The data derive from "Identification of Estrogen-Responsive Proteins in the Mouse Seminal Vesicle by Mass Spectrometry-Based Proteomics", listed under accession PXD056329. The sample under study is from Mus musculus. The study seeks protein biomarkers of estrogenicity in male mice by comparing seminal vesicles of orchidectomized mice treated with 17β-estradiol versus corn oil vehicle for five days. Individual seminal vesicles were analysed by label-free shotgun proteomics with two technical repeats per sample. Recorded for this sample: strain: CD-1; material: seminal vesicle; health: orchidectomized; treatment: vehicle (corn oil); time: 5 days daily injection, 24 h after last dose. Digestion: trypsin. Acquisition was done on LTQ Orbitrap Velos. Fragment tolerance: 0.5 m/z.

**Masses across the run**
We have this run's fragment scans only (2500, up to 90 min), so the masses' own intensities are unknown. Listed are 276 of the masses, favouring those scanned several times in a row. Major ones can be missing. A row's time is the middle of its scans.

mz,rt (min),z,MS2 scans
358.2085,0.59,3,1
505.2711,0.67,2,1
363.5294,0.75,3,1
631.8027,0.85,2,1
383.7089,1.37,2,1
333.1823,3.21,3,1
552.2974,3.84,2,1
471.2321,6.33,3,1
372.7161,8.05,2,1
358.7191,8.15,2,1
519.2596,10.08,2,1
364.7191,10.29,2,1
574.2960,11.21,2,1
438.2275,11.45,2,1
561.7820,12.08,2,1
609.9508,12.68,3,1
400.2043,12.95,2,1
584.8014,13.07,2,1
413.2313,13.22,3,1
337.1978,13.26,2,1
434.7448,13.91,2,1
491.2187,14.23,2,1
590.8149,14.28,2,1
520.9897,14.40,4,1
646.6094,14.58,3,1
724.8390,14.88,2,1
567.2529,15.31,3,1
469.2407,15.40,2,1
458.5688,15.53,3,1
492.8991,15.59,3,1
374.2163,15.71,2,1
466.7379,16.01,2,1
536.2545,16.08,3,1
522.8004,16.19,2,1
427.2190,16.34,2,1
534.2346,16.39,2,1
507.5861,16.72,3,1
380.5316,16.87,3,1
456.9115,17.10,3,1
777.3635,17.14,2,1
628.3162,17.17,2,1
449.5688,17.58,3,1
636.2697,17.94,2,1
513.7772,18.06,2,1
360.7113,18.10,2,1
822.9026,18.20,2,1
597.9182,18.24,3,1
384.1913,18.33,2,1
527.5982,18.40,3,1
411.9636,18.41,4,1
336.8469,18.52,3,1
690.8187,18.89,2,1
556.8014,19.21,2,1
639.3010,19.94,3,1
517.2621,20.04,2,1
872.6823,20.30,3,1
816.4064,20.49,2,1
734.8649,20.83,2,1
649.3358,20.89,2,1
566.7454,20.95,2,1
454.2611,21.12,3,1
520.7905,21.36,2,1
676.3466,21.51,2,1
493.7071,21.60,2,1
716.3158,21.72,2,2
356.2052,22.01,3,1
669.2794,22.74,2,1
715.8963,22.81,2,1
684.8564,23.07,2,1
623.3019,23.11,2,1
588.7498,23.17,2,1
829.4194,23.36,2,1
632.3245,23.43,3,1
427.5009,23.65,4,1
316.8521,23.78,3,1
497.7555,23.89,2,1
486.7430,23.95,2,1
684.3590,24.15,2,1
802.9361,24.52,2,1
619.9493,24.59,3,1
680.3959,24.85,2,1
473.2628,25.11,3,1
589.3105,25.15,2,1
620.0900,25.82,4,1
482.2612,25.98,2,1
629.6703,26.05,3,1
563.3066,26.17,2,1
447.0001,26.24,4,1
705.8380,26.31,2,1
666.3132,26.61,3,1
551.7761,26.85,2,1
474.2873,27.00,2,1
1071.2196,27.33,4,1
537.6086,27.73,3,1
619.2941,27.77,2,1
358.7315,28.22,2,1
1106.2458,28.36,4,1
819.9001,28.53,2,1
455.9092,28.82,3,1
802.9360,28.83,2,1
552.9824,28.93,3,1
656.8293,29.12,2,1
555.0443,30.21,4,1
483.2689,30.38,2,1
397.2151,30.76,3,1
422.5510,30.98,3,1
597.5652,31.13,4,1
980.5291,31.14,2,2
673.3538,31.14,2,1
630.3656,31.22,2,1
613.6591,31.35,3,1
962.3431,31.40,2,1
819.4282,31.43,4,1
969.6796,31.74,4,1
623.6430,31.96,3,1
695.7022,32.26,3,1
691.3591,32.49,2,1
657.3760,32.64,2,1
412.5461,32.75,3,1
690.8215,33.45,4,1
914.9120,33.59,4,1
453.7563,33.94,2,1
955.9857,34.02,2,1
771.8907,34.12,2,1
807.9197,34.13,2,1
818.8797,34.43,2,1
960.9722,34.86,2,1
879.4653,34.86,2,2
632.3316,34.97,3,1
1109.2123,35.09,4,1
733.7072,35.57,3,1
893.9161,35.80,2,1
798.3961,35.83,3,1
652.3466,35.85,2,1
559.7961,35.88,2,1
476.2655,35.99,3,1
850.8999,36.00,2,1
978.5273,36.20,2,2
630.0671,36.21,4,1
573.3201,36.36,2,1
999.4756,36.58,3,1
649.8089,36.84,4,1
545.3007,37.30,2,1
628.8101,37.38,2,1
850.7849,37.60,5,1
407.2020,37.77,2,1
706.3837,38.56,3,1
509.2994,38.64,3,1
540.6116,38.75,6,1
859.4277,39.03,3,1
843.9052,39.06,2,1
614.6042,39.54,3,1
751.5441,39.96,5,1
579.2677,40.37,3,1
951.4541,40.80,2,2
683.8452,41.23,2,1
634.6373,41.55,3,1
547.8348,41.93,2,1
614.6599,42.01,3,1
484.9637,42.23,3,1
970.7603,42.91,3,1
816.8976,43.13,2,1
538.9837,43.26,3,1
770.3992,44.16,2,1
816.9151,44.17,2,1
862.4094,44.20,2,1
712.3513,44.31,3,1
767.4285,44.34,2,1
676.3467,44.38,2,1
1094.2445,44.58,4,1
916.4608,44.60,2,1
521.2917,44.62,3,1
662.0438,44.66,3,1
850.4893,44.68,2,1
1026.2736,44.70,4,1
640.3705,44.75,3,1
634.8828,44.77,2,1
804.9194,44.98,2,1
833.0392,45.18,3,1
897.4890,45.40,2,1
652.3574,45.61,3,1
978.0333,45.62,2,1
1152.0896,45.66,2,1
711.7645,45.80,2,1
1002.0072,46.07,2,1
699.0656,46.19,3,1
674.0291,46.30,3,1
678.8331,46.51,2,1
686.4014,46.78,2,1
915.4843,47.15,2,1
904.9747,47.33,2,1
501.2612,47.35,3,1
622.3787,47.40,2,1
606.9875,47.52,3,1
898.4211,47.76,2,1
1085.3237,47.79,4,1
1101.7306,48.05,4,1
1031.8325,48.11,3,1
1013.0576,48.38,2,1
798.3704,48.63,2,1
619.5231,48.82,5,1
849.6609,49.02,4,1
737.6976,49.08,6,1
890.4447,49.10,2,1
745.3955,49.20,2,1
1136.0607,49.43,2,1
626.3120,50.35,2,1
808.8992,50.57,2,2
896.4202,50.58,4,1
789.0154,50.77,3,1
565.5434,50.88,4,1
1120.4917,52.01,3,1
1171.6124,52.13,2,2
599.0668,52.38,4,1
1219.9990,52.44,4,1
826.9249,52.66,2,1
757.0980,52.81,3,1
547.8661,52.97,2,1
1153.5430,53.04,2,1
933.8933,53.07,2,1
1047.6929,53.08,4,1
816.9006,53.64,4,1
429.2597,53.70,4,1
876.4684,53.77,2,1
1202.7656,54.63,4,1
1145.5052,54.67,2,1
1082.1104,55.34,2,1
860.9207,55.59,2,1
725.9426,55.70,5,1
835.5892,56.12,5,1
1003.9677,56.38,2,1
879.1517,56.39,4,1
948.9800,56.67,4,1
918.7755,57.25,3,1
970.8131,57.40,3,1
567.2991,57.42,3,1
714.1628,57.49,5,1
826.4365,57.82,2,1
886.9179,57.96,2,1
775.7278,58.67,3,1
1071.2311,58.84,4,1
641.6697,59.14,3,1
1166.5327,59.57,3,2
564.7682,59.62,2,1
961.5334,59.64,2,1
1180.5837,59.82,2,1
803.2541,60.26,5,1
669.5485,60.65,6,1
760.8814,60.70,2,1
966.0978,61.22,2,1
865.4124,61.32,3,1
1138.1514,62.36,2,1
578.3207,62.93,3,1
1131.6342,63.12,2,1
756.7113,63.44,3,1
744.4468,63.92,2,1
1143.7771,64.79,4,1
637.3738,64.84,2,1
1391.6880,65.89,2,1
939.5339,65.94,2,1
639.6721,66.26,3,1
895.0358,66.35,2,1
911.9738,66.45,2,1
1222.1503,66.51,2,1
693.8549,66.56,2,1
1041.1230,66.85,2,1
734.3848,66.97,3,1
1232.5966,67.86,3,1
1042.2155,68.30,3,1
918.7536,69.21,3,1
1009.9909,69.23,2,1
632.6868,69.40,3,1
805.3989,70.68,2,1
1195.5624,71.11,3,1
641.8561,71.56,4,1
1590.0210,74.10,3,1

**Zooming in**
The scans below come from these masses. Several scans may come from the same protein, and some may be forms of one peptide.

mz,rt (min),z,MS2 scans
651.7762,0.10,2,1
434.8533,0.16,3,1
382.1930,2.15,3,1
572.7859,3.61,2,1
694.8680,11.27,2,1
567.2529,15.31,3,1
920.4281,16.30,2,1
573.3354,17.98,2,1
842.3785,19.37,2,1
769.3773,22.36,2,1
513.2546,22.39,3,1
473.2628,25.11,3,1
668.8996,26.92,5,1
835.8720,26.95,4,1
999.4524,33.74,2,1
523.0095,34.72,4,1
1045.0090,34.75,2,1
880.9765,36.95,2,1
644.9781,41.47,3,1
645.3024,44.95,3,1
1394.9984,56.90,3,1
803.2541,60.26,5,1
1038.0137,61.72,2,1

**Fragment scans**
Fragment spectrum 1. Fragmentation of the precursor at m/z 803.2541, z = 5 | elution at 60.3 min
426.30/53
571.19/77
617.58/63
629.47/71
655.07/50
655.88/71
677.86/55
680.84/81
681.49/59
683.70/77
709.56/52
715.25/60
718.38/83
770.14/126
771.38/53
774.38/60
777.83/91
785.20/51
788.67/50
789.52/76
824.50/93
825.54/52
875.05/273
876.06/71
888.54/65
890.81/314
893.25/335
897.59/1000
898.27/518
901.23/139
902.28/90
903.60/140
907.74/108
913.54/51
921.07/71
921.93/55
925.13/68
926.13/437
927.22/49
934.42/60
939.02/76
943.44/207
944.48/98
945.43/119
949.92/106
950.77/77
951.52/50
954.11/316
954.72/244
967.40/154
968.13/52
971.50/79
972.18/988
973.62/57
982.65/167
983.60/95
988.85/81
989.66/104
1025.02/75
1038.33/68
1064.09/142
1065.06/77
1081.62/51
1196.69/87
Interpretation: KAILPAVHFNRPFLFVIYHTSAQSILFMAKVNNPK, good
Protein: Serine protease inhibitor A3K (Serpina3k, P07759)
Marked peaks: 926.13: b16²⁺ | 875.05: y16²⁺ | 943.44: y17²⁺ | 982.65: b17²⁺ | 1064.09: b18²⁺ | 824.50: y15²⁺ | 571.19: y5 | 1025.02: y18²⁺ | 426.30: b4

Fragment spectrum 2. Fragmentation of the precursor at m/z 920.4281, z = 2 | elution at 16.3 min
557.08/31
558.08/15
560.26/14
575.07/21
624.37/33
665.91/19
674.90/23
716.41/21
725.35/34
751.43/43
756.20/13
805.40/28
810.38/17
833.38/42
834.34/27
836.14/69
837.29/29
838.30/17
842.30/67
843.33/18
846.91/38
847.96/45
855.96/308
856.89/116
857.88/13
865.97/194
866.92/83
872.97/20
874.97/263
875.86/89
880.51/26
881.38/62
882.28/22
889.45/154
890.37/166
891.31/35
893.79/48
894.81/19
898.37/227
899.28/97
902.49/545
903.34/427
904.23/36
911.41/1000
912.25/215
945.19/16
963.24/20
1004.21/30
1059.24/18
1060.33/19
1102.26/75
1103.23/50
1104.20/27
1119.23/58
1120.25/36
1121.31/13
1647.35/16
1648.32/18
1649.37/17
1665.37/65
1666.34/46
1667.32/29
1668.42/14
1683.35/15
Interpretation: ETC[Carbamidomethyl]TTKPGETC[Carbamidomethyl]MIRR, firm
Protein: Prostate and testis expressed 6 (Pate6, Q9CQB8)
Marked peaks: 911.41: prec-H2O²⁺ | 855.96: y14²⁺ | 874.97: b8 | 875.86: b8 M+1 | 1102.26: y9-NH3 | 836.14: y6 | 1665.37: b14 | 1119.23: y9 | 1103.23: y9-NH3 M+1 | 1666.34: b14 M+1 | 1120.25: y9 M+1 | 725.35: y12²⁺ | 557.08: y4-H2O | 837.29: y6 M+1 | 805.40: y13²⁺

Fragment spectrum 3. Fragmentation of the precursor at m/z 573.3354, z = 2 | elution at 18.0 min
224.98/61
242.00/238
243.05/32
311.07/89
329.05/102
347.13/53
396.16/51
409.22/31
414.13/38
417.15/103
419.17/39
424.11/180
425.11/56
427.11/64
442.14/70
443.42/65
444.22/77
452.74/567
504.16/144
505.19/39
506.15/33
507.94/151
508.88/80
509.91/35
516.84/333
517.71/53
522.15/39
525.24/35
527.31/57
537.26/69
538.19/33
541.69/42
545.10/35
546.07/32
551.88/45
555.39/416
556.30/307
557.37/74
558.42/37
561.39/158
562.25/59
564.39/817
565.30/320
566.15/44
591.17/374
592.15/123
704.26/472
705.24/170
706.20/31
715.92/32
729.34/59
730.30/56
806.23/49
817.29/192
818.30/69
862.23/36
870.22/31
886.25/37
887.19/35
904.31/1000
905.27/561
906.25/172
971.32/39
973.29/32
Interpretation: IQSILSSGGKR, firm
Protein: Ganglioside GM2 activator (Gm2a, Q60648)
Marked peaks: 904.31: y9 | 564.39: prec-H2O²⁺ | 452.74: y9²⁺ | 905.27: y9 M+1 | 704.26: y7 | 591.17: y6 | 516.84: y10²⁺ | 242.00: b2 | 817.29: y8 | 424.11: b4-H2O | 705.24: y7 M+1 | 504.16: y5 | 592.15: y6 M+1 | 417.15: y4 | 329.05: b3 | 311.07: b3-H2O | 442.14: b4 | 818.30: y8 M+1 | 537.26: b5-H2O | 224.98: b2-NH3 | 729.34: b7 | 505.19: y5 M+1 | 414.13: a4

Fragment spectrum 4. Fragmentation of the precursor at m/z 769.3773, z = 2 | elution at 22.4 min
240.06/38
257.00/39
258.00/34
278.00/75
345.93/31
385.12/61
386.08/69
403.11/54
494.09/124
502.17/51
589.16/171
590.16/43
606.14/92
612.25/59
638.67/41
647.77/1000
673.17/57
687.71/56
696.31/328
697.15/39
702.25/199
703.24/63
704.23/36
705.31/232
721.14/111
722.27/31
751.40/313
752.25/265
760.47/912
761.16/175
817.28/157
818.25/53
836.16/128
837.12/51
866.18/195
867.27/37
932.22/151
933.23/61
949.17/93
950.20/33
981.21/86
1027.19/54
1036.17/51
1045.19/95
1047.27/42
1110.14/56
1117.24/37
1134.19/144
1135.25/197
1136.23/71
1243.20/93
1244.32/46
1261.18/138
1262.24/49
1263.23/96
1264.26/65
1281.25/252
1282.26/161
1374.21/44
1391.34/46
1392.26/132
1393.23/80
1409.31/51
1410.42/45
Interpretation: KQFSDDDLSVQQK, firm
Protein: Semenoclotin (Q62216)
Marked peaks: 760.47: prec-H2O²⁺ | 696.31: b12²⁺ or y12-H2O²⁺ | 1281.25: y11 | 705.31: y12²⁺ | 702.25: y6 | 1135.25: b10 | 761.16: prec-NH3²⁺ | 589.16: y5 | 1282.26: y11 M+1 | 817.28: y7 | 932.22: y8 | 1134.19: y10 | 1392.26: y12-NH3 | 836.16: b7 | 721.14: b6 | 1263.23: b11 | 949.17: b8 | 606.14: b5 | 1393.23: y12-NH3 M+1 | 1136.23: b10 M+1 | 703.24: y6 M+1 | 385.12: y3-H2O | 933.23: y8 M+1 | 403.11: y3 | 1409.31: y12 | 837.12: b7 M+1 | 502.17: y4 | 1036.17: b9 | 1410.42: y12 M+1 | 590.16: y5 M+1 | 1047.27: y9 | 240.06: b2-NH3 | 950.20: b8 M+1 | 722.27: b6 M+1

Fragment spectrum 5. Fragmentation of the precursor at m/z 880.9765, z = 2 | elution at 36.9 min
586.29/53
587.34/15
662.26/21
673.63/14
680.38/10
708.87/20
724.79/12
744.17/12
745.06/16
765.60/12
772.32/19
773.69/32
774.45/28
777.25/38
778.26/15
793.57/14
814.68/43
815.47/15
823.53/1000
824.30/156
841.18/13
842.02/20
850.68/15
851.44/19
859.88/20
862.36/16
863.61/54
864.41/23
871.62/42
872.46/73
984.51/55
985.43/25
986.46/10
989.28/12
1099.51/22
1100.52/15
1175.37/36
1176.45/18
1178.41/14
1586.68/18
Interpretation: DVGPHRDLVGELGAAVR, firm
Protein: Tissue alpha-L-fucosidase (Fuca1, Q99LJ1)
Marked peaks: 823.53: y16²⁺ | 984.51: y10 | 586.29: y6 | 777.25: b7 | 1175.37: b11 | 985.43: y10 M+1 | 1099.51: y11 | 662.26: b6 | 1176.45: b11 M+1 | 587.34: y6 M+1 | 1100.52: y11 M+1 | 778.26: b7 M+1

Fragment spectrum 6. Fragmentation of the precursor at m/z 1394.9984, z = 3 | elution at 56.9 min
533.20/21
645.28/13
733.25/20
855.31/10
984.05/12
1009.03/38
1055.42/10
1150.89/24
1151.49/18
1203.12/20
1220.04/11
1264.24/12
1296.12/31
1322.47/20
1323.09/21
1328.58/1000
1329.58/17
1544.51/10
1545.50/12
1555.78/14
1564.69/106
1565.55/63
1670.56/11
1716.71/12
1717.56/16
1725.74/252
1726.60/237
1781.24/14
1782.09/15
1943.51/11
Interpretation: EAPPPLQPPQPPSPTEDEKMPPYDEETQAIIDAAQEAR, tentative
Protein: Glucosidase 2 subunit beta (Prkcsh, O08795), if the peptide is right
Marked peaks: 1328.58: y36³⁺ | 1725.74: y31²⁺ | 1564.69: y28²⁺ | 1009.03: y18²⁺ | 1296.12: y35³⁺ | 1150.89: y31³⁺ | 1322.47: y36-H2O³⁺ | 1203.12: y21²⁺

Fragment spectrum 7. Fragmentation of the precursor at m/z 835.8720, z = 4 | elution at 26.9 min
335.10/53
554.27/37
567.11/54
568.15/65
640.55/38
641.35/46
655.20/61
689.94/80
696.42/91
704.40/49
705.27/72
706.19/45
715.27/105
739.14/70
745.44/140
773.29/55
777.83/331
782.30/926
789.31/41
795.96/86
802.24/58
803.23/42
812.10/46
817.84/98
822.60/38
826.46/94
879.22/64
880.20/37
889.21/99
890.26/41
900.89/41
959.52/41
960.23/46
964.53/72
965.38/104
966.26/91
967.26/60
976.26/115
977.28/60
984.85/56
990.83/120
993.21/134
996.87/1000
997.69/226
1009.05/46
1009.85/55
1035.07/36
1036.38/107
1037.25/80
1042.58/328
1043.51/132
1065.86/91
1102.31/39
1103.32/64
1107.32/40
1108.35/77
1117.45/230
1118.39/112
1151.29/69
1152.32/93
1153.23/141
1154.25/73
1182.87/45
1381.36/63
Interpretation: SKHPSSISSESFHEESSSSSEMSSSGGHFGLK, firm
Protein: Seminal vesicle secretory protein 5 (Svs5, P30933)
Marked peaks: 996.87: y29³⁺ | 1042.58: y30³⁺ | 1117.45: b21²⁺ | 745.44: b21³⁺ | 976.26: y10 | 715.27: y7 | 965.38: y19²⁺ | 889.21: y9 | 817.84: b23³⁺ | 977.28: y10 M+1 | 802.24: y8 | 335.10: b3-H2O | 1182.87: b22²⁺ | 890.26: y9 M+1 | 554.27: y11²⁺

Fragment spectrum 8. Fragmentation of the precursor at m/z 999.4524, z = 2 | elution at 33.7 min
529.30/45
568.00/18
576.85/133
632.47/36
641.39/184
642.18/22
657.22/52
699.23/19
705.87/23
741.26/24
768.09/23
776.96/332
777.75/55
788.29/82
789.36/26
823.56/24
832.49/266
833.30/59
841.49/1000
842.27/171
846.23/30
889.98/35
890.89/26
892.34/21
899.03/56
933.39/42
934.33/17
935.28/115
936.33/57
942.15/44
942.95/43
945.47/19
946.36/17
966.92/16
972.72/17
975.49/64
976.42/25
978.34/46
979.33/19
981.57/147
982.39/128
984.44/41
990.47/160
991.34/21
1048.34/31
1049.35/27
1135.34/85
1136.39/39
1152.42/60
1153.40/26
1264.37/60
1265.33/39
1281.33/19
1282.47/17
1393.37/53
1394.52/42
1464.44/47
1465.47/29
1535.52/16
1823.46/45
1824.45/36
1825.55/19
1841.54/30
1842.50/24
Interpretation: GGSDEAAEESLFMQSQRR, firm
Protein: Semenoclotin (Q62216)
Marked peaks: 841.49: y14²⁺ | 776.96: y13²⁺ | 832.49: y14-H2O²⁺ | 641.39: y10²⁺ | 990.47: prec-H2O²⁺ | 576.85: y9²⁺ | 935.28: y7-NH3 | 788.29: y6-NH3 | 936.33: y7-NH3 M+1 | 899.03: y15²⁺ | 657.22: y5-NH3 | 529.30: y4-NH3 | 933.39: b10 | 846.23: b9 | 789.36: y6-NH3 M+1 | 705.87: y11²⁺ | 699.23: b8-H2O

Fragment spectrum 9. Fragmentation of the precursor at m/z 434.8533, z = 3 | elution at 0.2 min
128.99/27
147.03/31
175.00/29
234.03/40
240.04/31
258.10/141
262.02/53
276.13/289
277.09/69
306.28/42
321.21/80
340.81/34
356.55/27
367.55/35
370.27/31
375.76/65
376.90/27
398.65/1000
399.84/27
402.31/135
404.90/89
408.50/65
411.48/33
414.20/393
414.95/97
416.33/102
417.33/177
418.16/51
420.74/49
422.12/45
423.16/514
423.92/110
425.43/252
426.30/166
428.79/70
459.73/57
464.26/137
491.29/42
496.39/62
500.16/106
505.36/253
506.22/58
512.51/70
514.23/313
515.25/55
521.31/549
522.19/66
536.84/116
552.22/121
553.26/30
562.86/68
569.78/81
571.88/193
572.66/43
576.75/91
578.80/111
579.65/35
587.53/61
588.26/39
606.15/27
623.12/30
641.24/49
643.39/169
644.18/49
Interpretation: C[Carbamidomethyl]TNSC[Carbamidomethyl]KFEEK, firm
Protein: Prostate and testis expressed 6 (Pate6, Q9CQB8)
Marked peaks: 521.31: y8²⁺ | 514.23: b8²⁺ | 276.13: y2 | 505.36: b8-H2O²⁺ | 571.88: y9²⁺ | 258.10: y2-H2O | 464.26: y7²⁺ | 552.22: y4 | 578.80: b9²⁺ | 569.78: b9-H2O²⁺ | 262.02: b2 | 234.03: a2 | 147.03: y1 | 623.12: b5 | 553.26: y4 M+1

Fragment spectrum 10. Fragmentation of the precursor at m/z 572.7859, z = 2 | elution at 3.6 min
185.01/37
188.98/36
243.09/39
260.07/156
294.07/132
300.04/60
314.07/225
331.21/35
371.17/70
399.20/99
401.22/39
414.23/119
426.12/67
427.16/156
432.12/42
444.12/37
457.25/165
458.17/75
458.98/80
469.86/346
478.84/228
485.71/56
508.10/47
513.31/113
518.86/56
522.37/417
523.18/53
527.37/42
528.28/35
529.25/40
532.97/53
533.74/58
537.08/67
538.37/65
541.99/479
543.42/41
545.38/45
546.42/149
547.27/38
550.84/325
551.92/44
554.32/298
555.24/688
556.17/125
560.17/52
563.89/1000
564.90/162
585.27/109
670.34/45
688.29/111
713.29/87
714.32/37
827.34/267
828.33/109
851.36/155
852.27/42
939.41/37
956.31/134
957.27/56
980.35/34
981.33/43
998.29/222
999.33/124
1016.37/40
Interpretation: TSENKQYFK, firm
Protein: Neutrophil gelatinase-associated lipocalin (Lcn2, P11672)
Marked peaks: 563.89: prec-H2O²⁺ | 522.37: y8²⁺ | 469.86: y7-H2O²⁺ | 827.34: y6 | 478.84: y7²⁺ | 998.29: b8 | 457.25: y3 | 851.36: b7 | 956.31: y7 | 294.07: y2 | 999.33: b8 M+1 | 414.23: y6²⁺ or b4-H2O | 513.31: y8-H2O²⁺ | 688.29: b6 | 585.27: y4 | 828.33: y6 M+1 | 713.29: y5 | 300.04: b3-H2O | 957.27: y7 M+1 | 560.17: b5 | 670.34: b6-H2O | 981.33: b8-NH3 | 432.12: b4 | 852.27: b7 M+1 | 939.41: y7-NH3 | 714.32: y5 M+1 | 188.98: b2 | 980.35: b8-H2O

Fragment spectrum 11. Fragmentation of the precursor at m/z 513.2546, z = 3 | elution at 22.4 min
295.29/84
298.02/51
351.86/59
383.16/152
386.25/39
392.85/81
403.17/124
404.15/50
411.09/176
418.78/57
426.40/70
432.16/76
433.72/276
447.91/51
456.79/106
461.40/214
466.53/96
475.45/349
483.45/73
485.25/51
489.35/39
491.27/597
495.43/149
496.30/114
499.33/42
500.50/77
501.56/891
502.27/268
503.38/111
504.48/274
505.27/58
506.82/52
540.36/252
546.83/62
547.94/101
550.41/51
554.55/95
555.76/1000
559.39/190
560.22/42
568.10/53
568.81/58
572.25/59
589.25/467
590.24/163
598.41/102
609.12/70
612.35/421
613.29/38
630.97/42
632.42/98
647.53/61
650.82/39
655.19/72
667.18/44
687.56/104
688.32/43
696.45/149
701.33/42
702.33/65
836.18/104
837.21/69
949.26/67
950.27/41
Same neutral mass as scan 4, in a different charge state and at about the same time. The peaks in common include scan 4's b7, y3, y4, y5 and y6.
Interpretation: KQFSDDDLSVQQK, firm
Protein: Semenoclotin (Q62216)
Marked peaks: 491.27: b4 | 589.25: y5 | 475.45: b8²⁺ | 502.27: y4 | 559.39: b10-H2O²⁺ or y10-NH3²⁺ | 590.24: y5 M+1 | 696.45: b12²⁺ or y12-H2O²⁺ | 403.17: y3 | 503.38: y4 M+1 | 836.18: b7 | 632.42: b11²⁺ or y11-H2O²⁺ | 295.29: y5²⁺ | 837.21: b7 M+1 | 702.33: y6 | 572.25: y5-NH3 | 351.86: y6²⁺ | 418.78: b7²⁺ | 485.25: y4-NH3

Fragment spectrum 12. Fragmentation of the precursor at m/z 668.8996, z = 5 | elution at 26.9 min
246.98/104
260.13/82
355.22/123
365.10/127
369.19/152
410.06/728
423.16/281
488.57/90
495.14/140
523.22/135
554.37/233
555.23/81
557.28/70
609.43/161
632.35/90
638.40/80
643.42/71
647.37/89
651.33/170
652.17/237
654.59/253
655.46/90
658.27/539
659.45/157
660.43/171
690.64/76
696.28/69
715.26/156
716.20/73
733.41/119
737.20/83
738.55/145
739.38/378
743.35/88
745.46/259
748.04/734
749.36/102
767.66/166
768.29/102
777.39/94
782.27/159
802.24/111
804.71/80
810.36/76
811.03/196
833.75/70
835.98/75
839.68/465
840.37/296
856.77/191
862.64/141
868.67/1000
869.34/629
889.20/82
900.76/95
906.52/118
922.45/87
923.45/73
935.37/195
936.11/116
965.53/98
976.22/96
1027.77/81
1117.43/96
The same neutral mass as scan 7, at another charge and at about the same time. The peaks in common include that scan's b21²⁺, y7, y8, y11²⁺ and y19²⁺.
Interpretation: SKHPSSISSESFHEESSSSSEMSSSGGHFGLK, firm
Protein: Seminal vesicle secretory protein 5 (Svs5, P30933)
Marked peaks: 868.67: y25³⁺ | 658.27: y6 | 839.68: y24³⁺ | 554.37: y11²⁺ | 659.45: y6 M+1 | 715.26: y7 | 369.19: b7²⁺ | 802.24: y8 | 749.36: y15²⁺ | 965.53: y19²⁺ | 1117.43: b21²⁺ | 922.45: b17²⁺ | 737.20: b7 | 260.13: y2 | 716.20: y7 M+1

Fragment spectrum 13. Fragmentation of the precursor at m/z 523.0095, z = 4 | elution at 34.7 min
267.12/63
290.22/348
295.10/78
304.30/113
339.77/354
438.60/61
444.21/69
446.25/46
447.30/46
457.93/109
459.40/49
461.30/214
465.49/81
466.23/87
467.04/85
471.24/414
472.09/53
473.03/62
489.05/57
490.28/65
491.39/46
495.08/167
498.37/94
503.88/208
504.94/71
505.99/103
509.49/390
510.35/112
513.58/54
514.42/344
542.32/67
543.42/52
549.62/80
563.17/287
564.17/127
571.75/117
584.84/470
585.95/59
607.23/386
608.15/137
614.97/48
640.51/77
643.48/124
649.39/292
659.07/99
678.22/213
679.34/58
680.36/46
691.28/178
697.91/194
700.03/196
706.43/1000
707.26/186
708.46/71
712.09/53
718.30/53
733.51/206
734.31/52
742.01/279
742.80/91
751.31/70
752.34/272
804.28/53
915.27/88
Interpretation: RTWYANEIHNLQDAETK, firm
Protein: Prostate and testis expressed 6 (Pate6, Q9CQB8)
Marked peaks: 706.43: y12²⁺ | 584.84: y10²⁺ | 471.24: y12³⁺ | 509.49: b12³⁺ or b8-NH3²⁺ | 607.23: b4 | 339.77: b5²⁺ | 649.39: y11²⁺ | 563.17: y5 | 742.01: y13²⁺ | 461.30: b7²⁺ | 678.22: b5 | 700.03: b11²⁺ | 691.28: y6 | 495.08: y13³⁺ | 608.15: b4 M+1 | 564.17: y5 M+1 | 643.48: b10²⁺ | 571.75: b14³⁺ | 304.30: b4²⁺ | 444.21: b3 | 679.34: b5 M+1 | 804.28: y7

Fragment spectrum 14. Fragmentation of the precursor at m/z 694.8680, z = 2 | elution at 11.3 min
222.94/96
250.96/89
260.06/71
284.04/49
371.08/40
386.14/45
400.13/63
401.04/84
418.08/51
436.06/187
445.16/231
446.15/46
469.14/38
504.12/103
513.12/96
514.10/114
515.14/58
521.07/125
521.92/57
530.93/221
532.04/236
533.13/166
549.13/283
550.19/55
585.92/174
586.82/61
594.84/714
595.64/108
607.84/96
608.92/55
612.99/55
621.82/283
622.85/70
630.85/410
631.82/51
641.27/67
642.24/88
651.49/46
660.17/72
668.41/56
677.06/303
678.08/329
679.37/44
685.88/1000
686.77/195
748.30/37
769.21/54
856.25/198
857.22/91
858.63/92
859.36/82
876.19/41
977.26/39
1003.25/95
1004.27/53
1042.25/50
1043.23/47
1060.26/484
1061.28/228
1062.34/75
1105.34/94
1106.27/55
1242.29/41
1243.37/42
Interpretation: SLKGFSQQTQHK, firm
Protein: Semenoclotin (Q62216)
Marked peaks: 685.88: prec-H2O²⁺ | 594.84: y10²⁺ | 1060.26: y9 | 621.82: b11²⁺ | 1061.28: y9 M+1 | 530.93: y9²⁺ | 856.25: y7 | 533.13: b5 | 513.12: y4 | 1003.25: y8 | 1105.34: b10 | 857.22: y7 M+1 | 642.24: y11-H2O²⁺ | 859.36: b8-NH3 | 641.27: y5 | 1106.27: b10 M+1 | 769.21: y6 | 1004.27: y8 M+1 | 284.04: y2 | 386.14: b4 | 876.19: b8 | 977.26: b9 | 748.30: b7

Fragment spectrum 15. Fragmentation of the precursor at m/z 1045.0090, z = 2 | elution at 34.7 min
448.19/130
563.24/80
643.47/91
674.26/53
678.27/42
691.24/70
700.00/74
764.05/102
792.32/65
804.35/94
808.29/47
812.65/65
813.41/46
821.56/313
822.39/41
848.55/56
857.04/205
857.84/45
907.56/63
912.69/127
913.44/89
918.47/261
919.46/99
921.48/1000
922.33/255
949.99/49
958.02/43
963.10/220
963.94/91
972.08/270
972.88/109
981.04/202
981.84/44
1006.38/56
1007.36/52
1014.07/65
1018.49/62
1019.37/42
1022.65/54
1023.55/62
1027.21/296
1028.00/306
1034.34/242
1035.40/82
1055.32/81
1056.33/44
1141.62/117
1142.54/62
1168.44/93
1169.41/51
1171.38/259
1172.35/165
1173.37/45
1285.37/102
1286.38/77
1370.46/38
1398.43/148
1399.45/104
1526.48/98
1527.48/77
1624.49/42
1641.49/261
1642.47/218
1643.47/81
Same neutral mass as scan 13, in a different charge state and at about the same time. The peaks in common include scan 13's b5, y5, y6 and y7.
Interpretation: RTWYANEIHNLQDAETK, firm
Protein: Prostate and testis expressed 6 (Pate6, Q9CQB8)
Marked peaks: 921.48: b7 or b15²⁺ | 821.56: b13²⁺ | 972.08: b16²⁺ | 918.47: y8 | 1641.49: b13 | 1171.38: b9 | 1034.34: b8 | 1642.47: b13 M+1 | 857.04: b14²⁺ | 1172.35: b9 M+1 | 1398.43: b11 | 448.19: y4 | 1399.45: b11 M+1 | 1285.37: b10 | 764.05: a6 or b12²⁺ | 919.46: y8 M+1 | 1526.48: b12 | 804.35: y7 | 1168.44: y10 | 1035.40: b8 M+1 | 1055.32: y9 | 563.24: y5 | 1286.38: b10 M+1 | 1527.48: b12 M+1 | 691.24: y6 | 792.32: b6 | 1006.38: a8 | 674.26: y6-NH3 | 1169.41: y10 M+1 | 1056.33: y9 M+1 | 678.27: b5 | 1624.49: b13-NH3 | 1370.46: a11

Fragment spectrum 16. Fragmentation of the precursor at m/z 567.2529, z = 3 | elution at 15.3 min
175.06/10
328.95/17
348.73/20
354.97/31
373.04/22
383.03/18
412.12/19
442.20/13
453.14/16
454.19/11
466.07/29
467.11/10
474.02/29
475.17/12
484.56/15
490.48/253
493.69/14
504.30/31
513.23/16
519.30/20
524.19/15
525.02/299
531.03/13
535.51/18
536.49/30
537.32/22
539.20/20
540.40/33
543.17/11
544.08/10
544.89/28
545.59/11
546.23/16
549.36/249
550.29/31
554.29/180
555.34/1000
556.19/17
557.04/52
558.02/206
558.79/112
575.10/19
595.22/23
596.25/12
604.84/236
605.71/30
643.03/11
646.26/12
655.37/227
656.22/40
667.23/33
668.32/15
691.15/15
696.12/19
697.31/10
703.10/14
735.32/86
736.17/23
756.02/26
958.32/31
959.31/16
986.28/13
Interpretation: ETC[Carbamidomethyl]TTKPGETC[Carbamidomethyl]M[Oxidation]IR, firm
Protein: Prostate and testis expressed 6 (Pate6, Q9CQB8)
Marked peaks: 490.48: y8²⁺ | 604.84: y10²⁺ | 655.37: y11²⁺ | 554.29: y9²⁺ | 735.32: y12²⁺ | 474.02: b4-H2O | 595.22: y4 | 373.04: b3-H2O | 475.17: b4-H2O M+1

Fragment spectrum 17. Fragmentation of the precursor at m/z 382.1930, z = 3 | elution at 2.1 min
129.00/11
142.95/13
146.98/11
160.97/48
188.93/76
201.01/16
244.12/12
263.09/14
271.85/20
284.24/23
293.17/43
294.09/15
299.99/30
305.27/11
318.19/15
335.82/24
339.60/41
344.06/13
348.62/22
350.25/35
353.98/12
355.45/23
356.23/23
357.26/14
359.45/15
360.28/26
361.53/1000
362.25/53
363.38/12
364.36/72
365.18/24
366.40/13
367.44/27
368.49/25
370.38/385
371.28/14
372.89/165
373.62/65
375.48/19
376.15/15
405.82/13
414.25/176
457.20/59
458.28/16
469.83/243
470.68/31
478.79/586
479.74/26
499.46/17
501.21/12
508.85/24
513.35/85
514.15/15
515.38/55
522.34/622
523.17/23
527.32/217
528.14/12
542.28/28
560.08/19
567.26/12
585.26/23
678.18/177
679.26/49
Same neutral mass as scan 10, in a different charge state. Recurring here: scan 10's y3, y4, y7²⁺ and y8²⁺.
Interpretation: TSENKQYFK, firm
Protein: Neutrophil gelatinase-associated lipocalin (Lcn2, P11672)
Marked peaks: 522.34: y8²⁺ | 478.79: y7²⁺ | 469.83: y7-H2O²⁺ | 414.25: y6²⁺ or b4-H2O | 513.35: y8-H2O²⁺ | 457.20: y3 | 293.17: y4²⁺ | 542.28: b5-H2O | 585.26: y4 | 458.28: y3 M+1

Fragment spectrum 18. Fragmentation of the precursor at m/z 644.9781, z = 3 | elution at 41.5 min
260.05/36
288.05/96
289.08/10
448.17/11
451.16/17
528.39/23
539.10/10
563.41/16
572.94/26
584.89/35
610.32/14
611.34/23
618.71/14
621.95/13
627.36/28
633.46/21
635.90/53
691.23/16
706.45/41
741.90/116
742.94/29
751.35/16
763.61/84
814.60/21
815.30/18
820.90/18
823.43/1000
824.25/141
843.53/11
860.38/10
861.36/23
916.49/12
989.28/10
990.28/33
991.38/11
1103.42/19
Against scan 13, this peptide measures about 156.10 Da lighter. Shared peaks include scan 13's y10²⁺, y12²⁺ and y13²⁺. Moved by the same mass: scan 13's b3 to 288.05 (b2 here), b4 to 451.16 (b3 here).
Interpretation: TWYANEIHNLQDAETK, good
Protein: Prostate and testis expressed 6 (Pate6, Q9CQB8)
Marked peaks: 823.43: y14²⁺ | 741.90: y13²⁺ | 288.05: b2 | 706.45: y12²⁺ | 260.05: a2 | 584.89: y10²⁺ | 861.36: b7-NH3 | 528.39: y9²⁺ | 611.34: y15³⁺ | 451.16: b3

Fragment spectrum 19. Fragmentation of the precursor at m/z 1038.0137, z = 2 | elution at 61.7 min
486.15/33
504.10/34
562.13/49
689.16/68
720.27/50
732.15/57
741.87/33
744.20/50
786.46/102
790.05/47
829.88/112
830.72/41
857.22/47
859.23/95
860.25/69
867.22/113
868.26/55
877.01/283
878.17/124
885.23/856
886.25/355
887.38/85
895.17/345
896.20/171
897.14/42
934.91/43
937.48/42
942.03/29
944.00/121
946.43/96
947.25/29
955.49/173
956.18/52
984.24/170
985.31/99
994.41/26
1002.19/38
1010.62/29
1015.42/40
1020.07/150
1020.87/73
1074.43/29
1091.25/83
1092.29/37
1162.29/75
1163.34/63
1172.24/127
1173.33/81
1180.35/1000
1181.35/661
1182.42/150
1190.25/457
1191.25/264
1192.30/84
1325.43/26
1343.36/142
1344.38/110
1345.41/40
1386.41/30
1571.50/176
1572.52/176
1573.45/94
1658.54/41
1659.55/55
Interpretation: TSLDSPMYPVVPVHLDGTF, firm
Protein: Eosinophil cationic-type ribonuclease 3 (Ear3, O35290)
Marked peaks: 1180.35: y11 | 885.23: y8 | 1181.35: y11 M+1 | 1190.25: b11 | 886.25: y8 M+1 | 895.17: b8 | 877.01: b8-H2O | 1191.25: b11 M+1 | 1572.52: y14 M+1 | 1571.50: y14 | 955.49: b18²⁺ | 896.20: b8 M+1 | 984.24: y9 | 1343.36: y12 | 1172.24: b11-H2O | 878.17: b8-H2O M+1 | 944.00: y17²⁺ | 867.22: y8-H2O or a8 | 829.88: y15²⁺ | 1344.38: y12 M+1 | 786.46: y14²⁺ | 985.31: y9 M+1 | 1091.25: b10 | 1173.33: b11-H2O M+1 | 689.16: y6 | 732.15: b7 | 1658.54: y15 | 1092.29: b10 M+1 | 504.10: b5 | 1386.41: b13 | 1325.43: y12-H2O

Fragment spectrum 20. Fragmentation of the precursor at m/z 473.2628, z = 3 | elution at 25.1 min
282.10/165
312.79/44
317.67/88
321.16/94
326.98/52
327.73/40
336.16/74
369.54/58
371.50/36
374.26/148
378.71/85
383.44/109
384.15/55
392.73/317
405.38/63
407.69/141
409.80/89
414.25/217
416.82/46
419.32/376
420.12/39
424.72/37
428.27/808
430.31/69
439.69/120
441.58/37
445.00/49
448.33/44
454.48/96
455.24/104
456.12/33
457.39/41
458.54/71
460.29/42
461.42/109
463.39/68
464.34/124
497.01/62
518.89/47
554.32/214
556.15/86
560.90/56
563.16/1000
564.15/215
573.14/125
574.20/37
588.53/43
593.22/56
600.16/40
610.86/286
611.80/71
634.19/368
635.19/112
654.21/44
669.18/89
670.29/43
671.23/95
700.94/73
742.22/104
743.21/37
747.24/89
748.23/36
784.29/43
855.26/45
Interpretation: EANIIENFLVQK, speculative
Protein: Testis-expressed protein 12 (Tex12, Q9CR81), if the peptide is right
Marked peaks: 563.16: b10-H2O²⁺ | 428.27: b4 | 634.19: y5 | 392.73: b7²⁺ | 374.26: y3 | 439.69: y7²⁺ | 635.19: y5 M+1 | 317.67: y5²⁺ | 784.29: b7

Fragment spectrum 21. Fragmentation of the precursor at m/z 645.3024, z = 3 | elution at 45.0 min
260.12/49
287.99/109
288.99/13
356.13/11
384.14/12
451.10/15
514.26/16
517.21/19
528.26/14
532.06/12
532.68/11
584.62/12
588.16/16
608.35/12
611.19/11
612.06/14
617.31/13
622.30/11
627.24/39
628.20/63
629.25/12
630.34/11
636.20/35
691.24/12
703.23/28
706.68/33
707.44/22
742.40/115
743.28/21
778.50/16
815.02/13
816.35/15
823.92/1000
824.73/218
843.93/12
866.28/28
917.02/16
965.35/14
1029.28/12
Against scan 18, the neutral mass is about 0.97 Da heavier. The peaks in common include that scan's b2, y12²⁺, y13²⁺ and y14²⁺.
Interpretation: TWYAN[Deamidated]EIHNLQDAETK, fair / TWYANEIHN[Deamidated]LQDAETK, speculative
Protein: Prostate and testis expressed 6 (Pate6, Q9CQB8)
Marked peaks for the leading candidate: 823.92: y14²⁺ | 742.40: y13²⁺ | 287.99: b2 | 260.12: a2 | 706.68: y12²⁺

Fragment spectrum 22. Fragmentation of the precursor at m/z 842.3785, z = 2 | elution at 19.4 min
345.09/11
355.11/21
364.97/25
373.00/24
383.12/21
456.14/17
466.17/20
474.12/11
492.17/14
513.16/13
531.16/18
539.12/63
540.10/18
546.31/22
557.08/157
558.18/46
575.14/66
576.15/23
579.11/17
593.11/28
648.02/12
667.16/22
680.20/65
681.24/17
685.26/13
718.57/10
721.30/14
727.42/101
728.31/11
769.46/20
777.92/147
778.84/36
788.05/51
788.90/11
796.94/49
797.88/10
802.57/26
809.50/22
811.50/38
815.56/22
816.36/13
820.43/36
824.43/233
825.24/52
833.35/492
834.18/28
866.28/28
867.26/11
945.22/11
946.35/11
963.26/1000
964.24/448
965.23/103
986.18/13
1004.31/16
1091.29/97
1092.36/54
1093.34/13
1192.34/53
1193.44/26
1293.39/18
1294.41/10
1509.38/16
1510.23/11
Compared with scan 16, the neutral mass is about 15.99 Da lighter. Moved by the same mass, divided by the ion's charge: that scan's y4 to 579.11, y9²⁺ to 546.31, y12²⁺ to 727.42.
Interpretation: ETC[Carbamidomethyl]TTKPGETC[Carbamidomethyl]MIR, firm
Protein: Prostate and testis expressed 6 (Pate6, Q9CQB8)
Marked peaks: 963.26: y8 | 833.35: prec-H2O²⁺ | 964.24: y8 M+1 | 777.92: y13²⁺ | 727.42: y12²⁺ | 1091.29: y9 | 575.14: b5-H2O | 680.20: y5 | 1092.36: y9 M+1 | 1192.34: y10 | 866.28: y7 | 593.11: b5 | 1193.44: y10 M+1 | 373.00: b3-H2O | 576.15: b5-H2O M+1 | 546.31: y9²⁺ | 579.11: y4 | 681.24: y5 M+1 | 1004.31: b9 | 867.26: y7 M+1

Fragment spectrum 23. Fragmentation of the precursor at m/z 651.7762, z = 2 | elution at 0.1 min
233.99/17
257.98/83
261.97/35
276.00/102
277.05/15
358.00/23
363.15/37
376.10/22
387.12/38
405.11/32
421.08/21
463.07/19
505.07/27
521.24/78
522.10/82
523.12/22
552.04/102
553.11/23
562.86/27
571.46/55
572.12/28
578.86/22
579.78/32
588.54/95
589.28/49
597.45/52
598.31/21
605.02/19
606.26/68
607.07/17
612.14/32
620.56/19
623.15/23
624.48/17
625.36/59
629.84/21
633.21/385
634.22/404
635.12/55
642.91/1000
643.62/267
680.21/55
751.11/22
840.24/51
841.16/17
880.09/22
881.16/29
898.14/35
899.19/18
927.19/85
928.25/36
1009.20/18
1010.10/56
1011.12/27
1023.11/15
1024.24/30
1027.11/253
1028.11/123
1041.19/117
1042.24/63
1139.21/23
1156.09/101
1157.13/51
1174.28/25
Same neutral mass as scan 9, in a different charge state and at about the same time. Recurring here: scan 9's b2, y2 and y4.
Interpretation: C[Carbamidomethyl]TNSC[Carbamidomethyl]KFEEK, firm
Protein: Prostate and testis expressed 6 (Pate6, Q9CQB8)
Marked peaks: 642.91: prec-H2O²⁺ | 643.62: prec-NH3²⁺ | 1027.11: b8 | 1028.11: b8 M+1 | 1041.19: y8 | 276.00: y2 | 552.04: y4 | 1156.09: b9 | 927.19: y7 | 257.98: y2-H2O | 1042.24: y8 M+1 | 1010.10: b8-NH3 | 680.21: y5 | 1157.13: b9 M+1 | 840.24: y6 | 928.25: y7 M+1 | 261.97: b2 | 898.14: b7 | 405.11: y3 | 1024.24: y8-NH3 | 881.16: b7-NH3 | 1011.12: b8-NH3 M+1 | 553.11: y4 M+1 | 358.00: b3-H2O | 1139.21: b9-NH3 | 880.09: b7-H2O | 751.11: b6 | 605.02: b5-H2O | 899.19: b7 M+1 | 1009.20: b8-H2O | 841.16: y6 M+1

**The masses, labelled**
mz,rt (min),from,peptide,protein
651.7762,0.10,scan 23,C[Carbamidomethyl]TNSC[Carbamidomethyl]KFEEK,Pate6
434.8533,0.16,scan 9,C[Carbamidomethyl]TNSC[Carbamidomethyl]KFEEK,Pate6
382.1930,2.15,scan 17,TSENKQYFK,Lcn2
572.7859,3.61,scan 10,TSENKQYFK,Lcn2
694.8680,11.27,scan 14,SLKGFSQQTQHK,Semenoclotin (Q62216)
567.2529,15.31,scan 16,ETC[Carbamidomethyl]TTKPGETC[Carbamidomethyl]M[Oxidation]IR,Pate6
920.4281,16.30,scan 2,ETC[Carbamidomethyl]TTKPGETC[Carbamidomethyl]MIRR,Pate6
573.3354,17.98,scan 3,IQSILSSGGKR,Gm2a
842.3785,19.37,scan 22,ETC[Carbamidomethyl]TTKPGETC[Carbamidomethyl]MIR,Pate6
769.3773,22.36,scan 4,KQFSDDDLSVQQK,Semenoclotin (Q62216)
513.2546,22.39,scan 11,KQFSDDDLSVQQK,Semenoclotin (Q62216)
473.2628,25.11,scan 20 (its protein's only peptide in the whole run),EANIIENFLVQK (only a guess),"Tex12, if the peptide is right (rests on one peptide)"
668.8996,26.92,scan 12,SKHPSSISSESFHEESSSSSEMSSSGGHFGLK,Svs5
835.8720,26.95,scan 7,SKHPSSISSESFHEESSSSSEMSSSGGHFGLK,Svs5
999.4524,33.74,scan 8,GGSDEAAEESLFMQSQRR,Semenoclotin (Q62216)
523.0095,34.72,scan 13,RTWYANEIHNLQDAETK,Pate6
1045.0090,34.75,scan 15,RTWYANEIHNLQDAETK,Pate6
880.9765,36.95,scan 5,DVGPHRDLVGELGAAVR,Fuca1
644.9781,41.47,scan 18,TWYANEIHNLQDAETK,Pate6
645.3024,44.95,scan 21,TWYAN[Deamidated]EIHNLQDAETK (site uncertain),Pate6
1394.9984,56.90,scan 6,EAPPPLQPPQPPSPTEDEKMPPYDEETQAIIDAAQEAR (uncertain),"Prkcsh, if the peptide is right"
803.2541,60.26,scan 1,KAILPAVHFNRPFLFVIYHTSAQSILFMAKVNNPK,Serpina3k
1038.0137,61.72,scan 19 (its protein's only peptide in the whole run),TSLDSPMYPVVPVHLDGTF,Ear3 (rests on one peptide)

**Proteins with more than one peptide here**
- Scans 2, 9, 13, 15, 16, 18, 21, 22 and 23: 5 peptides of Prostate and testis expressed 6 (Pate6, Q9CQB8). These scans cover residues 38-78 of its 106 residues.
- Scans 4, 8, 11 and 14: 3 peptides of Semenoclotin (Q62216). These scans cover residues 53-70, 272-283 and 296-308 of its 375 residues.